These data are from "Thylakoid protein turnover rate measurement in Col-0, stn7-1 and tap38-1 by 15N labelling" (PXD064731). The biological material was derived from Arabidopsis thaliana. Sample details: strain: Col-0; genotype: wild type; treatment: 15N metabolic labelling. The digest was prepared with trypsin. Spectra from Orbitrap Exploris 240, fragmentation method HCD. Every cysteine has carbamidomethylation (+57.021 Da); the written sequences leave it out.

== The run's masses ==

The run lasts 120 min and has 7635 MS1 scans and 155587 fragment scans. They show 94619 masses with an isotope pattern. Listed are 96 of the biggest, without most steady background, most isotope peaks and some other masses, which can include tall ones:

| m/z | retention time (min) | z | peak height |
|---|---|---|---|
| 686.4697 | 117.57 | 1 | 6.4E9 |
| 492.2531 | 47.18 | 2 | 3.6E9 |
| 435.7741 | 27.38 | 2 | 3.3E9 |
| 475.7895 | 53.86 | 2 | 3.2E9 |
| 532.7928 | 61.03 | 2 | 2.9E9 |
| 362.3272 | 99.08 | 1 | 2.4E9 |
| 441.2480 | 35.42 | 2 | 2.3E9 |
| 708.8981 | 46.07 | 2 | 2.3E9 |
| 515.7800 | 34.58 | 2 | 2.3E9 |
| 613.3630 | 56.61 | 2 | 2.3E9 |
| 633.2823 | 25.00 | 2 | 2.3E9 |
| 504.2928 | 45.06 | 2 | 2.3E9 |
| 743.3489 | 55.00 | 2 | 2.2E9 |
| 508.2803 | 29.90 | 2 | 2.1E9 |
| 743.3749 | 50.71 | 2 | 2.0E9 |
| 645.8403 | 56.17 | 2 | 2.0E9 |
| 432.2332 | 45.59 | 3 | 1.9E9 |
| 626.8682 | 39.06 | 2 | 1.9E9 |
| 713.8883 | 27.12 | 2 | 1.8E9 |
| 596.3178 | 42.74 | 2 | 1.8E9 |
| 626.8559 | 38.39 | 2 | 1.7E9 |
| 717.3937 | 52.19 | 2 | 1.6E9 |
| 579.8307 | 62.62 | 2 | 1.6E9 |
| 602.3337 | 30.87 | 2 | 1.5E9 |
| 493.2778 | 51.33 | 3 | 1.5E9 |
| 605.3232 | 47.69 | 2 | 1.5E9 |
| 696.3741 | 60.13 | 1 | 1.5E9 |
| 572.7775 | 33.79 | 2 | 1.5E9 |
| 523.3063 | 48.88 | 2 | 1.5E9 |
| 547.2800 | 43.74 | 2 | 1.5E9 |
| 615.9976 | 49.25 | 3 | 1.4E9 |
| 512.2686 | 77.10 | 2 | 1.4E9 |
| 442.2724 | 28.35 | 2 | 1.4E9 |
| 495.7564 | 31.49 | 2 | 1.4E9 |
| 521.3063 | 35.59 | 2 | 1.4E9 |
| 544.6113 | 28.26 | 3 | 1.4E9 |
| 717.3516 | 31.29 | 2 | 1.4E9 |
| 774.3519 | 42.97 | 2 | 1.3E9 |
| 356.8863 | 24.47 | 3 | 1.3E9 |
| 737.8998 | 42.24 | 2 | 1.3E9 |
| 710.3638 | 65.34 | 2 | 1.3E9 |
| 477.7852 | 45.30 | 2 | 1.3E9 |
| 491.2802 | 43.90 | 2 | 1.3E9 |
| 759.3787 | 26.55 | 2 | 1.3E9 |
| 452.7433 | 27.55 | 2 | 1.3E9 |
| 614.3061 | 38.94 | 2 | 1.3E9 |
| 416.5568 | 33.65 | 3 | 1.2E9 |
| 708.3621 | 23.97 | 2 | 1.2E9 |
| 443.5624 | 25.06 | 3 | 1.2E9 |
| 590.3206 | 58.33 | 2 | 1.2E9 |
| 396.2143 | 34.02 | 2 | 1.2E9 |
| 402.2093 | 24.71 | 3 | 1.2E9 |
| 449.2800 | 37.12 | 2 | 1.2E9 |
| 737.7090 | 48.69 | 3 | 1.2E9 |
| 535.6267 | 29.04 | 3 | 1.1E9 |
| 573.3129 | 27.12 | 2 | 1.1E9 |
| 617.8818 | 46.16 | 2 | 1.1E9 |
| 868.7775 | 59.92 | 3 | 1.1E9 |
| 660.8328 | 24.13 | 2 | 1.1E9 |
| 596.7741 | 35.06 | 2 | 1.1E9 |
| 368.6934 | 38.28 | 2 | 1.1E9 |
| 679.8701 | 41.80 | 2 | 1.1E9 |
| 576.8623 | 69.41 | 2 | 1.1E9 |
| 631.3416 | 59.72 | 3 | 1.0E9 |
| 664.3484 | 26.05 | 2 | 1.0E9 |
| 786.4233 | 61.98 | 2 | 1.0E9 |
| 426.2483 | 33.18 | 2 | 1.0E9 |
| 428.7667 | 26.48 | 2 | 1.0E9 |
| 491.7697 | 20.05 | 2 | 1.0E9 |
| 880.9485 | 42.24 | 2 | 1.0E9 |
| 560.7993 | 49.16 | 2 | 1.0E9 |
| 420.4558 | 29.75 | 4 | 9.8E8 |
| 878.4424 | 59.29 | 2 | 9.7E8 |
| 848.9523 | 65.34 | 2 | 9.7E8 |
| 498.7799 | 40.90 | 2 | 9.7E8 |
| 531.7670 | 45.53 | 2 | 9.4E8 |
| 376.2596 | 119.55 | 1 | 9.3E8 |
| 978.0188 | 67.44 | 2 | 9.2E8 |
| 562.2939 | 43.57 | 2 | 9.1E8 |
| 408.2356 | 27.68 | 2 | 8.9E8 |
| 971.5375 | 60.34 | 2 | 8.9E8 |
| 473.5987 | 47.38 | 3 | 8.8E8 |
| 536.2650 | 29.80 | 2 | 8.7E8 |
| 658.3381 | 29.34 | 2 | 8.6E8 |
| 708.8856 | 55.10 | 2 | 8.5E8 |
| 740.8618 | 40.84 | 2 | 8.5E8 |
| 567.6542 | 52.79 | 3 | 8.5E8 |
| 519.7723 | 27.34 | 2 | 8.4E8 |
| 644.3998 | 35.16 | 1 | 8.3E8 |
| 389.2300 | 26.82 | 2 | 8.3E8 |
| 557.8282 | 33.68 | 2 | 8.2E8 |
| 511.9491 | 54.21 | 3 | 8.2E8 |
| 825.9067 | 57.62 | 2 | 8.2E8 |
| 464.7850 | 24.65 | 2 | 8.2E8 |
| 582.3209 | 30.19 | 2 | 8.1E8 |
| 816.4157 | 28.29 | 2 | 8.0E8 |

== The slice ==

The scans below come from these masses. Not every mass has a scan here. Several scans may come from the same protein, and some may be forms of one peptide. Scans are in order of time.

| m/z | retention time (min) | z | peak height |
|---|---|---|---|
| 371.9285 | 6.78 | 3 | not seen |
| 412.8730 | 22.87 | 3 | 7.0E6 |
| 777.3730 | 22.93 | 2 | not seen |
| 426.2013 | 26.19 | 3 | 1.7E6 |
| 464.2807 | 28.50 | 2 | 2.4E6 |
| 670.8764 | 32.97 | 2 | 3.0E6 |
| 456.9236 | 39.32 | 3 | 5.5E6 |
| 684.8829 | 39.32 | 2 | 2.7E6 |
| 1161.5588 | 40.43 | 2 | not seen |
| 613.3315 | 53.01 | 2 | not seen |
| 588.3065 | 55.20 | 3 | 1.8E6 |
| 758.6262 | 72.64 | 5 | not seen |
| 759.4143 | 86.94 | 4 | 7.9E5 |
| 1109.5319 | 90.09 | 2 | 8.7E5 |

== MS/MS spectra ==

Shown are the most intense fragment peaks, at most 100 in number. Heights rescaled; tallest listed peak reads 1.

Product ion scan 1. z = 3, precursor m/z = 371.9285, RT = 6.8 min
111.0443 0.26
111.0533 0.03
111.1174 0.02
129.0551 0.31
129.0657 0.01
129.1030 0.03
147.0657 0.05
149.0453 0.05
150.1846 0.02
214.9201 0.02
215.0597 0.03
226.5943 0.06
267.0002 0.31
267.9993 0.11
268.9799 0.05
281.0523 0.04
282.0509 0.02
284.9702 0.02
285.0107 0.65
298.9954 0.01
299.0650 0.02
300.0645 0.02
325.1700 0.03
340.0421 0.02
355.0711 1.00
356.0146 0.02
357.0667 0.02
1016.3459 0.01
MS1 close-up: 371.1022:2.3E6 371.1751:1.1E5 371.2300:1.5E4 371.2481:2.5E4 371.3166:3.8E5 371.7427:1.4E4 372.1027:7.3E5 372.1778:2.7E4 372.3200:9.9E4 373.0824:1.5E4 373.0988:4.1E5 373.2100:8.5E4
Peptide: no reliable match

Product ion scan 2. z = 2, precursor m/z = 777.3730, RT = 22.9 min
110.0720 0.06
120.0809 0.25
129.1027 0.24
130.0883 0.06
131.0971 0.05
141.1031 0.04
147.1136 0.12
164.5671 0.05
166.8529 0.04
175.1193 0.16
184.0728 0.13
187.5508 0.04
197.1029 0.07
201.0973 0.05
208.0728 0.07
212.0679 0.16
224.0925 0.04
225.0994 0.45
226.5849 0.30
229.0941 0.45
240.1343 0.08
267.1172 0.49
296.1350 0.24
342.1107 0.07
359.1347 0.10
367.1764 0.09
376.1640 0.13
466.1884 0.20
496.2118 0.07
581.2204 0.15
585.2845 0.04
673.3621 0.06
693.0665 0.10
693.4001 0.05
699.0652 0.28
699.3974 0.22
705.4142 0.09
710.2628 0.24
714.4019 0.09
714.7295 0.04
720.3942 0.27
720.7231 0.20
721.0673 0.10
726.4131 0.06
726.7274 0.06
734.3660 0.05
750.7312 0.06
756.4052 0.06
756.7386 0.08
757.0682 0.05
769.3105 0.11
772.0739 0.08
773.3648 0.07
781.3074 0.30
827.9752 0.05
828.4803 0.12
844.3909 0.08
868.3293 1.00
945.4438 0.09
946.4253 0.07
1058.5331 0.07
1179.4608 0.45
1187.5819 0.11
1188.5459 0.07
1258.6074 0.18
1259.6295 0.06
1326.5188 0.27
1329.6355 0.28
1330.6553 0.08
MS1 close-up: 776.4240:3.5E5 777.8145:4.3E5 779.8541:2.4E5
Peptide: SHAAELTAGYYNTR (very strong, 99%)
Source protein: Beta-amylase 3, chloroplastic (BAM3, O23553)
Ions assigned: [(110.0720, "imm(H)"), (175.1193, "y1"), (197.1029, "a2"), (225.0994, "b2"), (296.1350, "b3"), (367.1764, "b4"), (496.2118, "b5"), (585.2845, "y10-18^2"), (773.3648, "y6"), (844.3909, "y7"), (945.4438, "y8"), (1058.5331, "y9"), (1187.5819, "y10"), (1258.6074, "y11"), (1329.6355, "y12")]

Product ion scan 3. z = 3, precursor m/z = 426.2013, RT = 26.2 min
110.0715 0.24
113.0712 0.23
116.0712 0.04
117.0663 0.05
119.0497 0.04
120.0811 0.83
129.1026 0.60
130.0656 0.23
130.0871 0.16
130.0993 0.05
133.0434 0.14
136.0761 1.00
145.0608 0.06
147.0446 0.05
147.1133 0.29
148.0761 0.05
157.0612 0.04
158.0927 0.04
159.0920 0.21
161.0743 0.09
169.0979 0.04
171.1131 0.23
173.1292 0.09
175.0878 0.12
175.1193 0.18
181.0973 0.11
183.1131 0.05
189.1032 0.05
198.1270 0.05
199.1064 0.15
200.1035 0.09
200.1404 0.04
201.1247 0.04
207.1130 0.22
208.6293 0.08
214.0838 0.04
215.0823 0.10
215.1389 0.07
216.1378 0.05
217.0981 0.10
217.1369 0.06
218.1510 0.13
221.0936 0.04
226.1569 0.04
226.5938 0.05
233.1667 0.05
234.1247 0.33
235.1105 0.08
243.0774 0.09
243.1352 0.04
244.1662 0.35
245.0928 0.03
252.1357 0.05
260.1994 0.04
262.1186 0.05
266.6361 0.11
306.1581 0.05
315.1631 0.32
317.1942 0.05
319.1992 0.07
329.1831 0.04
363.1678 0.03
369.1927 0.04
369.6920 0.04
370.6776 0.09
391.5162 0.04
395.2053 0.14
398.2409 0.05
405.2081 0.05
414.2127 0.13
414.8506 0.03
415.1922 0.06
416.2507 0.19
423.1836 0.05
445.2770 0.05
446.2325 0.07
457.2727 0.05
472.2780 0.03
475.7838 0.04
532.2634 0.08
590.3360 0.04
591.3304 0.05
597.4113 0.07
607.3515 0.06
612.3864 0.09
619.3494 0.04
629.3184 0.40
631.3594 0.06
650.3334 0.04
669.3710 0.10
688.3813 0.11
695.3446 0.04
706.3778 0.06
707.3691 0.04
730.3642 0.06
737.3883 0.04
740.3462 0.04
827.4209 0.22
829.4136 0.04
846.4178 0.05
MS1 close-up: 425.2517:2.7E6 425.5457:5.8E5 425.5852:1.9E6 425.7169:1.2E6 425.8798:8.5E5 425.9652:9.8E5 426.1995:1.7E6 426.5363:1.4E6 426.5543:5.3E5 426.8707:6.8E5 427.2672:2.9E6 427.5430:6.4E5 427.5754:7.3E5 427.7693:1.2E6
Peptide: NFGMPTPHGYR (very strong, 99%)
Source protein: Acetyl-coenzyme A carboxylase carboxyl transferase subunit alpha, chloroplastic (CAC3, Q9LD43)
Ions assigned: [(110.0715, "imm(H)"), (120.0811, "imm(F)"), (136.0761, "imm(Y)"), (158.0927, "y1-17"), (175.1193, "y1"), (234.1247, "a2"), (245.0928, "b2-17"), (262.1186, "b2"), (266.6361, "y4^2"), (315.1631, "y5^2"), (395.2053, "y3"), (405.2081, "y7-18^2"), (414.2127, "y7^2"), (532.2634, "y4"), (629.3184, "y5"), (730.3642, "y6"), (827.4209, "y7")]

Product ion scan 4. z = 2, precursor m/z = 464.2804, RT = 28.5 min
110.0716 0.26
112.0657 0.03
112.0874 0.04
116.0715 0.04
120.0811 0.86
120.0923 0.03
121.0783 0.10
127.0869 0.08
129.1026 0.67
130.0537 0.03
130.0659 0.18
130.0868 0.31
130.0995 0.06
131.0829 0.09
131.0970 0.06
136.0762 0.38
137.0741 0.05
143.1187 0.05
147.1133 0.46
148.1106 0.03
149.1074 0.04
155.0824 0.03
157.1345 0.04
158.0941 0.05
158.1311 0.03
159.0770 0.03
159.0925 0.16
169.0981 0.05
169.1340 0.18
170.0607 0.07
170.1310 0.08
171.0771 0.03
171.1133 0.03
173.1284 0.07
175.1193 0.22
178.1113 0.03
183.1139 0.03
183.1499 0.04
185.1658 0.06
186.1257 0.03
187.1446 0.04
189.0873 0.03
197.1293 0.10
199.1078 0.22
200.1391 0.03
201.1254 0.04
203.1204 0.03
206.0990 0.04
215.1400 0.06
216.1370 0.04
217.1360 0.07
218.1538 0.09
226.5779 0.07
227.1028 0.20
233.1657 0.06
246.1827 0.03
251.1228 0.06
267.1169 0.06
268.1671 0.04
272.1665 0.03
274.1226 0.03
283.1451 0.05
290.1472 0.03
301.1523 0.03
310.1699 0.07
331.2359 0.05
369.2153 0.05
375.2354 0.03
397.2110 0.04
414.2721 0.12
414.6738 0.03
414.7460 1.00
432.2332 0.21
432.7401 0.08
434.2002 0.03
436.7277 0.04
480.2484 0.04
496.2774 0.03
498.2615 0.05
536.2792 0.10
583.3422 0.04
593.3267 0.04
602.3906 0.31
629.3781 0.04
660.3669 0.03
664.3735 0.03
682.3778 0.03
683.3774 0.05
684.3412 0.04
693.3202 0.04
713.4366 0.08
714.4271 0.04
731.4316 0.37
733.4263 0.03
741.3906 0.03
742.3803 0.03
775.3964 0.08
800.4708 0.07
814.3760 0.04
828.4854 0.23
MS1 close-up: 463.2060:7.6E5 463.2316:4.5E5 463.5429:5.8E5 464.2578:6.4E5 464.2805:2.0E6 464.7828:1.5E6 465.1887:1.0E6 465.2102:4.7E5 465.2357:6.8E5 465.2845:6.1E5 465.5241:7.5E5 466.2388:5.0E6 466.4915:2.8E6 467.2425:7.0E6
Peptide: VPEGLTLAK (very strong, 99%)
Source protein: ACHT2 (AXX17_At4g34050, A0A178USJ2)
Ions assigned: [(129.1026, "y1-18"), (130.0868, "y1-17"), (147.1133, "y1"), (169.1340, "a2"), (197.1293, "b2"), (200.1391, "y2-18"), (201.1254, "y2-17"), (218.1538, "y2"), (331.2359, "y3"), (397.2110, "internal PEGL"), (414.2721, "y4-18"), (414.7460, "y8^2"), (496.2774, "b5"), (498.2615, "internal PEGLT"), (602.3906, "y6"), (731.4316, "y7"), (828.4854, "y8")]

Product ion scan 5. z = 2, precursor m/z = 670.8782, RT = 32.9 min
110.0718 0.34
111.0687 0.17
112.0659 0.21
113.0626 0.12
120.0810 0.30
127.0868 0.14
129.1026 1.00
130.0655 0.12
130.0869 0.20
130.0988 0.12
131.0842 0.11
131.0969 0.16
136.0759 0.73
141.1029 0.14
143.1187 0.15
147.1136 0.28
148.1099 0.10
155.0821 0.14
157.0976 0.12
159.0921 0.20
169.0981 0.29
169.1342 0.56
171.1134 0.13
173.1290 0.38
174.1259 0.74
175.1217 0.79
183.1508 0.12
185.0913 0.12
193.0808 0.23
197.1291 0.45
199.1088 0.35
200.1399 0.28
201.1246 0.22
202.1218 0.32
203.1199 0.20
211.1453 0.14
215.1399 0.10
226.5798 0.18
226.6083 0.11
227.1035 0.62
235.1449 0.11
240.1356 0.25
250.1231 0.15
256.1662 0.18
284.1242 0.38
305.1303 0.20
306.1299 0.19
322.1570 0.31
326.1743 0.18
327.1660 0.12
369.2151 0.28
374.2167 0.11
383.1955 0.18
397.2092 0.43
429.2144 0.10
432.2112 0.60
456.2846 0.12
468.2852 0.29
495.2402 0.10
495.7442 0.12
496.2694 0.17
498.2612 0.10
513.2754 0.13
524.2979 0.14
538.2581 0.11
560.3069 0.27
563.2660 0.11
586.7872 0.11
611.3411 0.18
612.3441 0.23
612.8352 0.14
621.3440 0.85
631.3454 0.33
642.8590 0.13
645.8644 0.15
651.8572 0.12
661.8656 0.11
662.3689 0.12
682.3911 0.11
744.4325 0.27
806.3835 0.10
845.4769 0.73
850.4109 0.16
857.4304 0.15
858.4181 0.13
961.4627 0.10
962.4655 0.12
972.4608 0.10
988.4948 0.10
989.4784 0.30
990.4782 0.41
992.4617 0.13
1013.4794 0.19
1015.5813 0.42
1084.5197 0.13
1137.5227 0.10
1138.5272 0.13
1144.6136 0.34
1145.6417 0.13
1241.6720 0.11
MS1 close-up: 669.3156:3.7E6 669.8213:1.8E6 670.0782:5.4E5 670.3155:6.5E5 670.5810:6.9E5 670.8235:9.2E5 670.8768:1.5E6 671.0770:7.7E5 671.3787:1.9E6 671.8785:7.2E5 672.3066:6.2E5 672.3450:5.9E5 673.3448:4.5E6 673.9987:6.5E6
Against scan 4, this peptide measures about 413.20 Da heavier. The peaks in common include that scan's b2. Shifted by that mass: scan 4's y1 to 560.3069 (y6 here), y2 to 631.3454 (y7 here), y3 to 744.4325 (y8 here), y6 to 1015.5813 (y11 here), y7 to 1144.6136 (y12 here).
Peptide: VPEGLTLAKPAASS (very strong, 99%)
Source protein: ACHT2 (AXX17_At4g34050, A0A178USJ2)
Ions assigned: [(169.1342, "a2"), (193.0808, "y2"), (197.1291, "b2"), (240.1356, "internal PAA"), (284.1242, "internal PEG"), (326.1743, "b3"), (327.1660, "internal PAAS"), (383.1955, "b4"), (397.2092, "internal PEGL"), (432.2112, "y5"), (498.2612, "internal PEGLT"), (560.3069, "y6"), (611.3411, "internal PEGLTL"), (612.3441, "y13-18^2"), (612.8352, "y13-17^2"), (621.3440, "y13^2"), (631.3454, "y7"), (661.8656, "parent-18^2"), (662.3689, "parent-17^2"), (744.4325, "y8"), (845.4769, "y9"), (1015.5813, "y11"), (1144.6136, "y12"), (1241.6720, "y13")]

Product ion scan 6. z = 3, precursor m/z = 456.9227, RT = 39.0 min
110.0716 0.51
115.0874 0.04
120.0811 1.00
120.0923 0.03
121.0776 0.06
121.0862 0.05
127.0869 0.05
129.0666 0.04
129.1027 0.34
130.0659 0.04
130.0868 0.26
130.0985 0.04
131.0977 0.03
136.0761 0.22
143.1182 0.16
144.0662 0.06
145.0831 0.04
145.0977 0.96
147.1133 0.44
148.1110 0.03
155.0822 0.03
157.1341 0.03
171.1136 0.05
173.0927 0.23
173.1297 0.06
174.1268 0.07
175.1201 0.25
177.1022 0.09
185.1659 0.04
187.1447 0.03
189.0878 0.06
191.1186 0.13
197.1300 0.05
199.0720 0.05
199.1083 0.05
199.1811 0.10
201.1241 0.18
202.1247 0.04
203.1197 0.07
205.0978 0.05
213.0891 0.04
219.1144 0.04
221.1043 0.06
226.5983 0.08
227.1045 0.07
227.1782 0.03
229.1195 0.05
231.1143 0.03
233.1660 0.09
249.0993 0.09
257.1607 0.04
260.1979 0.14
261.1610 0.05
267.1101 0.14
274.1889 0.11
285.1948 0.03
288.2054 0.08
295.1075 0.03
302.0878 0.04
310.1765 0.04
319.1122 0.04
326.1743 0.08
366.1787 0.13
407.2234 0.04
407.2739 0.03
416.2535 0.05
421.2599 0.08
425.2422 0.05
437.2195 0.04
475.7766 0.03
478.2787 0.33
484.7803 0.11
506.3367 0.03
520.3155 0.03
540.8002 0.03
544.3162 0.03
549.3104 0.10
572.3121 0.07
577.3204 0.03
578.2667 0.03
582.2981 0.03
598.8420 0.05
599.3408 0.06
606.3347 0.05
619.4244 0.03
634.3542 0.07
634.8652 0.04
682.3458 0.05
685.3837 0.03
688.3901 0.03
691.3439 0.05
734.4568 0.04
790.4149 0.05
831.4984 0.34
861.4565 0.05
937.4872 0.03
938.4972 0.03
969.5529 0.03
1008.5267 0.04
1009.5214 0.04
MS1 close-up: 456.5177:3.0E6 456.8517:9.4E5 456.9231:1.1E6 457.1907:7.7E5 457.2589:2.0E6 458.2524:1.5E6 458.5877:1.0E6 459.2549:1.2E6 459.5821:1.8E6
Peptide: TAVEHPDIVFLK (very strong, 99%)
Source protein: ACHT2 (AXX17_At4g34050, A0A178USJ2)
Ions assigned: [(110.0716, "imm(H)"), (120.0811, "imm(F)"), (121.0862, "imm(F) 13C"), (129.1027, "y1-18"), (130.0868, "y1-17"), (143.1182, "internal AV-28"), (145.0977, "a2"), (147.1133, "y1"), (155.0822, "b2-18"), (171.1136, "internal AV"), (173.0927, "b2"), (201.1241, "internal VE-28"), (213.0891, "internal PD"), (229.1195, "internal VE"), (233.1660, "internal FL-28"), (249.0993, "internal EH-18"), (260.1979, "y2"), (261.1610, "internal FL"), (267.1101, "internal EH"), (326.1743, "internal PDI"), (366.1787, "internal VEH"), (416.2535, "y7^2"), (425.2422, "internal PDIV"), (437.2195, "internal AVEH"), (475.7766, "y8-18^2"), (484.7803, "y8^2"), (506.3367, "y4"), (540.8002, "y9-17^2"), (549.3104, "y9^2"), (572.3121, "internal PDIVF"), (598.8420, "y10^2"), (599.3408, "y10^2 13C"), (619.4244, "y5"), (634.3542, "y11^2"), (734.4568, "y6"), (831.4984, "y7")]

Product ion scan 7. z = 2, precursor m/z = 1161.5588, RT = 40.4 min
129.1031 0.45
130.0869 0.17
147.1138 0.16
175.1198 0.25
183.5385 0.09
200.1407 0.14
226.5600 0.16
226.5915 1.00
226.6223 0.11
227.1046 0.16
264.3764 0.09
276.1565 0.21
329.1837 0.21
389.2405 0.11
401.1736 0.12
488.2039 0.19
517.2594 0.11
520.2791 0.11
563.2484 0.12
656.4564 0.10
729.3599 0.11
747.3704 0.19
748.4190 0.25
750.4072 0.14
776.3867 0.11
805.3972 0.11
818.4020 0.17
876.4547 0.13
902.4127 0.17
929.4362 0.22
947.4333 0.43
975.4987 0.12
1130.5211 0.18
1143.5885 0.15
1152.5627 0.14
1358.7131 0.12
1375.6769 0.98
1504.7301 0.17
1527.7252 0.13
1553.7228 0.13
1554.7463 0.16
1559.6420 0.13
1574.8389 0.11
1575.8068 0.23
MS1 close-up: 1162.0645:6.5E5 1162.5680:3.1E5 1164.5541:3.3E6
Peptide: AKETSTEAEPSSEVLNEMIEK (very strong, 99%)
Source protein: Acetyl-coenzyme A carboxylase carboxyl transferase subunit alpha, chloroplastic (CAC3, Q9LD43)
Ions assigned: [(129.1031, "y1-18"), (130.0869, "y1-17"), (147.1138, "y1"), (200.1407, "b2"), (227.1046, "internal EP"), (276.1565, "y2"), (329.1837, "b3"), (389.2405, "y3"), (517.2594, "b5"), (520.2791, "y4"), (818.4020, "b8"), (876.4547, "y7"), (929.4362, "b9-18"), (947.4333, "b9"), (1152.5627, "parent-18^2"), (1375.6769, "y12"), (1504.7301, "y13")]

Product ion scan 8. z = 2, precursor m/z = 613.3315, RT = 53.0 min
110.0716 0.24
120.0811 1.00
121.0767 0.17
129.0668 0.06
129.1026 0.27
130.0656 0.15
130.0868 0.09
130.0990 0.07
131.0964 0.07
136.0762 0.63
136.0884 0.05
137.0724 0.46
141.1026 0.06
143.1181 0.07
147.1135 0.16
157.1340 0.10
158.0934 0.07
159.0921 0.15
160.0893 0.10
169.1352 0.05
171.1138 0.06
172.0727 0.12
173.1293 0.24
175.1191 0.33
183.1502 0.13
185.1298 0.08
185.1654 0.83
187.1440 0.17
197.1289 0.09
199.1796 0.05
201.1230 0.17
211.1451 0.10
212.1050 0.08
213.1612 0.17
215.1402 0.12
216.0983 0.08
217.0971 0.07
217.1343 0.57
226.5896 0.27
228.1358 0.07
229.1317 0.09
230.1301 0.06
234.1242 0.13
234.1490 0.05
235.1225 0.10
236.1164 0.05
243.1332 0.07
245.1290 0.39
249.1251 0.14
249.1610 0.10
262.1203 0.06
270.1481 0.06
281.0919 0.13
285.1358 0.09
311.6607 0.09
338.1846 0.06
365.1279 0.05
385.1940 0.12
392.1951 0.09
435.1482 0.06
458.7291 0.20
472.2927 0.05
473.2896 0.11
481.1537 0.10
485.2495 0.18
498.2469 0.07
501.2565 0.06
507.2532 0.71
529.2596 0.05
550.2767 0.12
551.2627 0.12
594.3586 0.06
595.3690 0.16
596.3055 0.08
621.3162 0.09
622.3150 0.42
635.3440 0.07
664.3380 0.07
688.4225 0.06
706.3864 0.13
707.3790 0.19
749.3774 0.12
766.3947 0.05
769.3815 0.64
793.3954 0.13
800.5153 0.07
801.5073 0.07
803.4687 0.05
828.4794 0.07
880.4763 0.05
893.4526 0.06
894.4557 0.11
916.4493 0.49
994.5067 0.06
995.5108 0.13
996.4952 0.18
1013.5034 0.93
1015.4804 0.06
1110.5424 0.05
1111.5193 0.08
Peptide: VLPFFHFYR (very strong, 99%)
Source protein: ACHT2 (AXX17_At4g34050, A0A178USJ2)
Ions assigned: [(110.0716, "imm(H)"), (120.0811, "imm(F)"), (136.0762, "imm(Y)"), (158.0934, "y1-17"), (175.1191, "y1"), (183.1502, "internal LP-28"), (185.1654, "a2"), (211.1451, "internal LP"), (213.1612, "b2"), (217.1343, "internal PF-28"), (245.1290, "internal PF"), (285.1358, "internal FH"), (311.6607, "y4^2"), (338.1846, "y2"), (385.1940, "y5^2"), (458.7291, "y6^2"), (485.2495, "y3"), (507.2532, "y7^2"), (529.2596, "internal PFFH"), (622.3150, "y4"), (769.3815, "y5"), (916.4493, "y6"), (1013.5034, "y7")]

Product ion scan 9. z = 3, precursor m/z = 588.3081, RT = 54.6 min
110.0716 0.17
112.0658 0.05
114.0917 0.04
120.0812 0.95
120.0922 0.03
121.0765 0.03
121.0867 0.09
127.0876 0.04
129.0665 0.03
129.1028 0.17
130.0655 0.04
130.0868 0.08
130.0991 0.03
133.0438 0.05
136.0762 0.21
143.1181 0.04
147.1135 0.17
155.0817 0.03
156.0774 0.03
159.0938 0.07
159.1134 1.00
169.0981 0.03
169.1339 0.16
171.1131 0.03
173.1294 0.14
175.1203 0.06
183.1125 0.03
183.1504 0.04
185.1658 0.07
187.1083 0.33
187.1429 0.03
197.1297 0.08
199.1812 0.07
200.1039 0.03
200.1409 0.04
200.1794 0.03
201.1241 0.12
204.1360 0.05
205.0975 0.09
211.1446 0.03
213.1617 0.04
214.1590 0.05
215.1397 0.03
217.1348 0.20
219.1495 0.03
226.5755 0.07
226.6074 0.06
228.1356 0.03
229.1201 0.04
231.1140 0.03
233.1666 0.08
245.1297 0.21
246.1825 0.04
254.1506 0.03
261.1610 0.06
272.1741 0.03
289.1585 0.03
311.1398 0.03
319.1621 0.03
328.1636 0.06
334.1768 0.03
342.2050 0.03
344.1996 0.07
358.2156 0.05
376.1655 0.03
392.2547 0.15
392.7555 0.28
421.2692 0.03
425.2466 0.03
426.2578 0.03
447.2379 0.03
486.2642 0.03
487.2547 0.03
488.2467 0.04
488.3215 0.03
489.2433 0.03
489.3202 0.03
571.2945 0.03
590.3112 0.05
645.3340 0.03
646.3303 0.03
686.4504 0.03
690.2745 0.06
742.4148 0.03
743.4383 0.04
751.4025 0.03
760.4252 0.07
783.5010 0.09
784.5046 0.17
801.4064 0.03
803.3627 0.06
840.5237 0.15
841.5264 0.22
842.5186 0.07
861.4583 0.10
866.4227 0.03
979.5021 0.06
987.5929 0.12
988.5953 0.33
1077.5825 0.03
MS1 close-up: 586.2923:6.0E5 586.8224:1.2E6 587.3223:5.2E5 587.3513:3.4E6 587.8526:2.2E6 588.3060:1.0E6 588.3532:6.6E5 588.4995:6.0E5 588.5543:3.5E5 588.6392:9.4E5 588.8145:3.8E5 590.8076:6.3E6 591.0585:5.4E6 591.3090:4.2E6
Peptide: AGYDDPAIVTGIGTIDGK (strong, 90%)
Source protein: Acetyl-coenzyme A carboxylase carboxyl transferase subunit alpha, chloroplastic (CAC3, Q9LD43)
Ions assigned: [(129.0665, "b2"), (129.1028, "y1-18"), (130.0868, "y1-17"), (136.0762, "imm(Y)"), (147.1135, "y1"), (187.1083, "y2-17"), (204.1360, "y2"), (319.1621, "y3"), (590.3112, "y6"), (690.2745, "b7"), (742.4148, "y8-18"), (760.4252, "y8"), (803.3627, "b8")]
Likely co-fragmented peptide: SVFGPVVEIVK, 2+, precursor 587.35. Ions: y2 246.1825, b3 334.1768, y6 686.4504, y7 783.5010, y8 840.5237, y9 987.5929

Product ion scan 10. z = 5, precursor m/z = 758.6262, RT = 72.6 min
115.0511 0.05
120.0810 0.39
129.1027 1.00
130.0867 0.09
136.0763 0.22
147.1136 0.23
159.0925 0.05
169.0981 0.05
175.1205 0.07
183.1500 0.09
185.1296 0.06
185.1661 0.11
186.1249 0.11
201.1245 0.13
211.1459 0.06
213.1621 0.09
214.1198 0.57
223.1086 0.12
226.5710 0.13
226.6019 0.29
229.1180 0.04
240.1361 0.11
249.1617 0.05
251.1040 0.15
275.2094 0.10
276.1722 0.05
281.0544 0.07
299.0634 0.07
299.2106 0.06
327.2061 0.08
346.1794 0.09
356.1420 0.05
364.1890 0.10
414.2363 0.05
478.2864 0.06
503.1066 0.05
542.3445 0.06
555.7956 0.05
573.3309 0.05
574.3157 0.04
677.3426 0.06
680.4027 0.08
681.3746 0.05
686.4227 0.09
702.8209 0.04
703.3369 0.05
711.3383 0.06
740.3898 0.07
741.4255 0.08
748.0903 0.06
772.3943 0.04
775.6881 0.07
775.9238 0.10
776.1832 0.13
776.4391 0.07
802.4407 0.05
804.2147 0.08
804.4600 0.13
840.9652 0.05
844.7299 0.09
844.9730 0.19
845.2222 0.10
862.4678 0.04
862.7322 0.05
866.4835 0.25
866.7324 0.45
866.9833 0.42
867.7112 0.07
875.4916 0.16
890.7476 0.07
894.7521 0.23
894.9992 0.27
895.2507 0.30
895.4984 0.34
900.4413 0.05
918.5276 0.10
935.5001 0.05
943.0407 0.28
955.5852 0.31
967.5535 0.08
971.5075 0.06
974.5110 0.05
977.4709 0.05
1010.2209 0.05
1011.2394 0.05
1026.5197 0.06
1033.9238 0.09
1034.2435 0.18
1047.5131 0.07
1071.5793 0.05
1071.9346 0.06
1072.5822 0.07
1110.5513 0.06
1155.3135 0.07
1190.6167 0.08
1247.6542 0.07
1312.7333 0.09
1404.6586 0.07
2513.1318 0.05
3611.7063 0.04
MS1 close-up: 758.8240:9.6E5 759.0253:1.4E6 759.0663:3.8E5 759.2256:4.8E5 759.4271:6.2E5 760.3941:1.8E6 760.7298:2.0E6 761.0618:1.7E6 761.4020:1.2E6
Peptide: GGVLSYLAEFKPLGDTQKPVTLDFEKPLVELEKK (strong, 90%)
Source protein: Acetyl-coenzyme A carboxylase carboxyl transferase subunit alpha, chloroplastic (CAC3, Q9LD43)
Ions assigned: [(115.0511, "b2"), (120.0810, "imm(F)"), (129.1027, "y1-18"), (130.0867, "y1-17"), (136.0763, "imm(Y)"), (147.1136, "y1"), (186.1249, "a3"), (214.1198, "b3"), (275.2094, "y2"), (299.2106, "a4"), (327.2061, "b4"), (346.1794, "internal LSY-18"), (364.1890, "internal LSY"), (414.2363, "b5"), (478.2864, "y8^2"), (542.3445, "y9^2"), (574.3157, "b11-18^2"), (680.4027, "y11^2"), (748.0903, "y19^3"), (844.9730, "y14^2"), (875.4916, "y23^3"), (943.0407, "y16^2"), (955.5852, "y8"), (1010.2209, "y26^3"), (1033.9238, "y27^3"), (1312.7333, "y23^2")]

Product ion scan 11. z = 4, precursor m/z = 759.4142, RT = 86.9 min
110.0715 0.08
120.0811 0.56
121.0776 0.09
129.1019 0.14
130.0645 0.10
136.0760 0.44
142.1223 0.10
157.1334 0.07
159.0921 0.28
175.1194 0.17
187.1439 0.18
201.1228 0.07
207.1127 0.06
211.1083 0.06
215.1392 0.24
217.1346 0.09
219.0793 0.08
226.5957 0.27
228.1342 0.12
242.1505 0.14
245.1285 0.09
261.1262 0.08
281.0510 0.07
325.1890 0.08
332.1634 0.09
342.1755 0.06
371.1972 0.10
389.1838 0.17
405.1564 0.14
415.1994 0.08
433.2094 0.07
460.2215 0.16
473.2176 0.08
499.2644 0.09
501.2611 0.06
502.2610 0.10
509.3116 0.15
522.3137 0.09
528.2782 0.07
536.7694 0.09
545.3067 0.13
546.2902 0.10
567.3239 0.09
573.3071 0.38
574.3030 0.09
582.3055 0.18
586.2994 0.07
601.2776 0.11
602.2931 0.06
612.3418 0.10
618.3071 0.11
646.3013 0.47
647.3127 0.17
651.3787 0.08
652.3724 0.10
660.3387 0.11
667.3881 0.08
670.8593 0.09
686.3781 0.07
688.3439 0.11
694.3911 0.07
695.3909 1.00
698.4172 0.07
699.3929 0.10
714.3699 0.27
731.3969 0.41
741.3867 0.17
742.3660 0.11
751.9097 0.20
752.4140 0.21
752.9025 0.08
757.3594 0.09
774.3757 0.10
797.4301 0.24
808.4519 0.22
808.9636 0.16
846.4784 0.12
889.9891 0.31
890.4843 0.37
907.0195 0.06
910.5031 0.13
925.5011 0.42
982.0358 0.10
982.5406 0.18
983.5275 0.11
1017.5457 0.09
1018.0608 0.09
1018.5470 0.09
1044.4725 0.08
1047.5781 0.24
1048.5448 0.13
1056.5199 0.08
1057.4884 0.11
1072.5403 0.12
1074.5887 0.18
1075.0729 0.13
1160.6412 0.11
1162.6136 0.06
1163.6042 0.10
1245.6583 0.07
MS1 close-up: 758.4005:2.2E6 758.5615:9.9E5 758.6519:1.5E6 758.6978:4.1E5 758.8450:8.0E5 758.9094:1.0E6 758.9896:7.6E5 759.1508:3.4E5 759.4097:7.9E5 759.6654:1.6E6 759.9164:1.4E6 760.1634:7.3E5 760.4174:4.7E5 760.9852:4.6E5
Peptide: ITSMINNLNALAYLDQVLHISTSPLHR (very strong, 99%)
Source protein: Stress-response A/B barrel domain-containing protein UP3 (UP3, Q9SIP1)
Ions assigned: [(110.0715, "imm(H)"), (136.0760, "imm(Y)"), (175.1194, "y1"), (187.1439, "a2"), (215.1392, "b2"), (332.1634, "internal SMI"), (342.1755, "internal INN"), (415.1994, "b4-18"), (433.2094, "b4"), (473.2176, "internal MINN"), (522.3137, "y4"), (528.2782, "b5-18"), (546.2902, "b5"), (660.3387, "b6"), (694.3911, "y12^2"), (751.9097, "y13^2"), (752.4140, "y13^2 13C"), (757.3594, "b7-17"), (774.3757, "b7"), (797.4301, "y7"), (808.4519, "y14^2"), (889.9891, "y15^2"), (890.4843, "y15^2 13C"), (910.5031, "y8"), (925.5011, "y16^2"), (982.0358, "y17^2"), (982.5406, "y17^2 13C"), (1017.5457, "y18^2"), (1047.5781, "y9"), (1072.5403, "b10"), (1074.5887, "y19^2"), (1160.6412, "y10")]

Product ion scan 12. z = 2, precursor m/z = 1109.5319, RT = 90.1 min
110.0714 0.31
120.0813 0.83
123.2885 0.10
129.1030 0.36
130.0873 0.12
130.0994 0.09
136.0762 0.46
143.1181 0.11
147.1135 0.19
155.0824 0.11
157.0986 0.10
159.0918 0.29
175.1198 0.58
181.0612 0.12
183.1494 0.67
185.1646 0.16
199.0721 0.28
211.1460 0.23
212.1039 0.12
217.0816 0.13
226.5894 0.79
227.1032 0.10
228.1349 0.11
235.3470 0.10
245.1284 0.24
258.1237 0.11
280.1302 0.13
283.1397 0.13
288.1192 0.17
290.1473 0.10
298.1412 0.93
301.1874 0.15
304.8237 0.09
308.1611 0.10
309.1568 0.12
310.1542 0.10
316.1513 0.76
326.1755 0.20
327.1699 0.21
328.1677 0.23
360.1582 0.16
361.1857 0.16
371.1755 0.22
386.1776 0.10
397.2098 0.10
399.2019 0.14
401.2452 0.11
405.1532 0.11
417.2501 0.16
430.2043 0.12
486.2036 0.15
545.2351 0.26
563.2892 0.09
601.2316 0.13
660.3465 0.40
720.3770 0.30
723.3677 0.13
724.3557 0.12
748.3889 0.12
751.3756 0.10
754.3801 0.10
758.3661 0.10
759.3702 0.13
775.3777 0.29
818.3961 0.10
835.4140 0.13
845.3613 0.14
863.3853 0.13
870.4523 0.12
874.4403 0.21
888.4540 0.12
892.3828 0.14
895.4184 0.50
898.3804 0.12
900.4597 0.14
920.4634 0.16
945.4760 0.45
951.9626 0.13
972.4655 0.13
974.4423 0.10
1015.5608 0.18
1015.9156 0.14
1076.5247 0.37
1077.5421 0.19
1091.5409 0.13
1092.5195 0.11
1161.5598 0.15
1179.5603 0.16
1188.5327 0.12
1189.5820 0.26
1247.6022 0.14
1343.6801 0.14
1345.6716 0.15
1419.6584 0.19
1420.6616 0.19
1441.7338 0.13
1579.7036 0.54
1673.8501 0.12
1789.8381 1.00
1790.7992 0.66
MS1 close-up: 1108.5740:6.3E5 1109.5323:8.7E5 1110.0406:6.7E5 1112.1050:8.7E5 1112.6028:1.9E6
Peptide: ESVLPICDDIMAVDWIADR (very strong, 99%)
Source protein: Stress-response A/B barrel domain-containing protein UP3 (UP3, Q9SIP1)
Ions assigned: [(159.0918, "imm(W)"), (175.1198, "y1"), (199.0721, "b2-18"), (217.0816, "b2"), (290.1473, "y2"), (298.1412, "b3-18"), (316.1513, "b3"), (360.1582, "internal DIM"), (361.1857, "y3"), (371.1755, "internal PIC"), (486.2036, "internal PICD"), (601.2316, "internal PICDD"), (660.3465, "y5"), (775.3777, "y6"), (874.4403, "y7"), (895.4184, "y15^2"), (945.4760, "y8"), (951.9626, "y16^2"), (1076.5247, "y9"), (1419.6584, "y12"), (1420.6616, "y12 13C"), (1579.7036, "y13"), (1789.8381, "y15")]

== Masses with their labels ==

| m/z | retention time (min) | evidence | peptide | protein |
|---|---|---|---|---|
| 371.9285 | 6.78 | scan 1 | unknown | - |
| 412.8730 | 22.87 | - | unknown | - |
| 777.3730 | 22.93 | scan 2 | SHAAELTAGYYNTR | BAM3 |
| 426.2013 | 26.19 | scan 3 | NFGMPTPHGYR | CAC3 |
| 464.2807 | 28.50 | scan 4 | VPEGLTLAK | ACHT2 (A0A178USJ2) |
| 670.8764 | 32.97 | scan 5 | VPEGLTLAKPAASS | ACHT2 (A0A178USJ2) |
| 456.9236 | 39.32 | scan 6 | TAVEHPDIVFLK | ACHT2 (A0A178USJ2) |
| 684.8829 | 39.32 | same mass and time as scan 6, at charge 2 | TAVEHPDIVFLK | ACHT2 (A0A178USJ2) |
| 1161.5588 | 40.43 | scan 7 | AKETSTEAEPSSEVLNEMIEK | CAC3 |
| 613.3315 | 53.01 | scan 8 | VLPFFHFYR | ACHT2 (A0A178USJ2) |
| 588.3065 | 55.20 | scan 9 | AGYDDPAIVTGIGTIDGK | CAC3 |
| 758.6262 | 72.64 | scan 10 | GGVLSYLAEFKPLGDTQKPVTLDFEKPLVELEKK | CAC3 |
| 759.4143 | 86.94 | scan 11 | ITSMINNLNALAYLDQVLHISTSPLHR | UP3 |
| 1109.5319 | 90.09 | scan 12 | ESVLPICDDIMAVDWIADR | UP3 |

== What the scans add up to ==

- Scans 3, 7, 9 and 10: 4 peptides of Acetyl-coenzyme A carboxylase carboxyl transferase subunit alpha, chloroplastic (CAC3, Q9LD43). These scans cover residues 77-110, 183-200, 220-230 and 449-469 of its 769 residues.
- Scans 4, 5, 6 and 8: 4 peptides of ACHT2 (AXX17_At4g34050, A0A178USJ2). These scans cover residues 148-159, 176-184 and 222-235 of its 235 residues.
- Scans 11 and 12: 2 peptides of Stress-response A/B barrel domain-containing protein UP3 (UP3, Q9SIP1). These scans cover residues 66-92 and 128-146 of its 263 residues.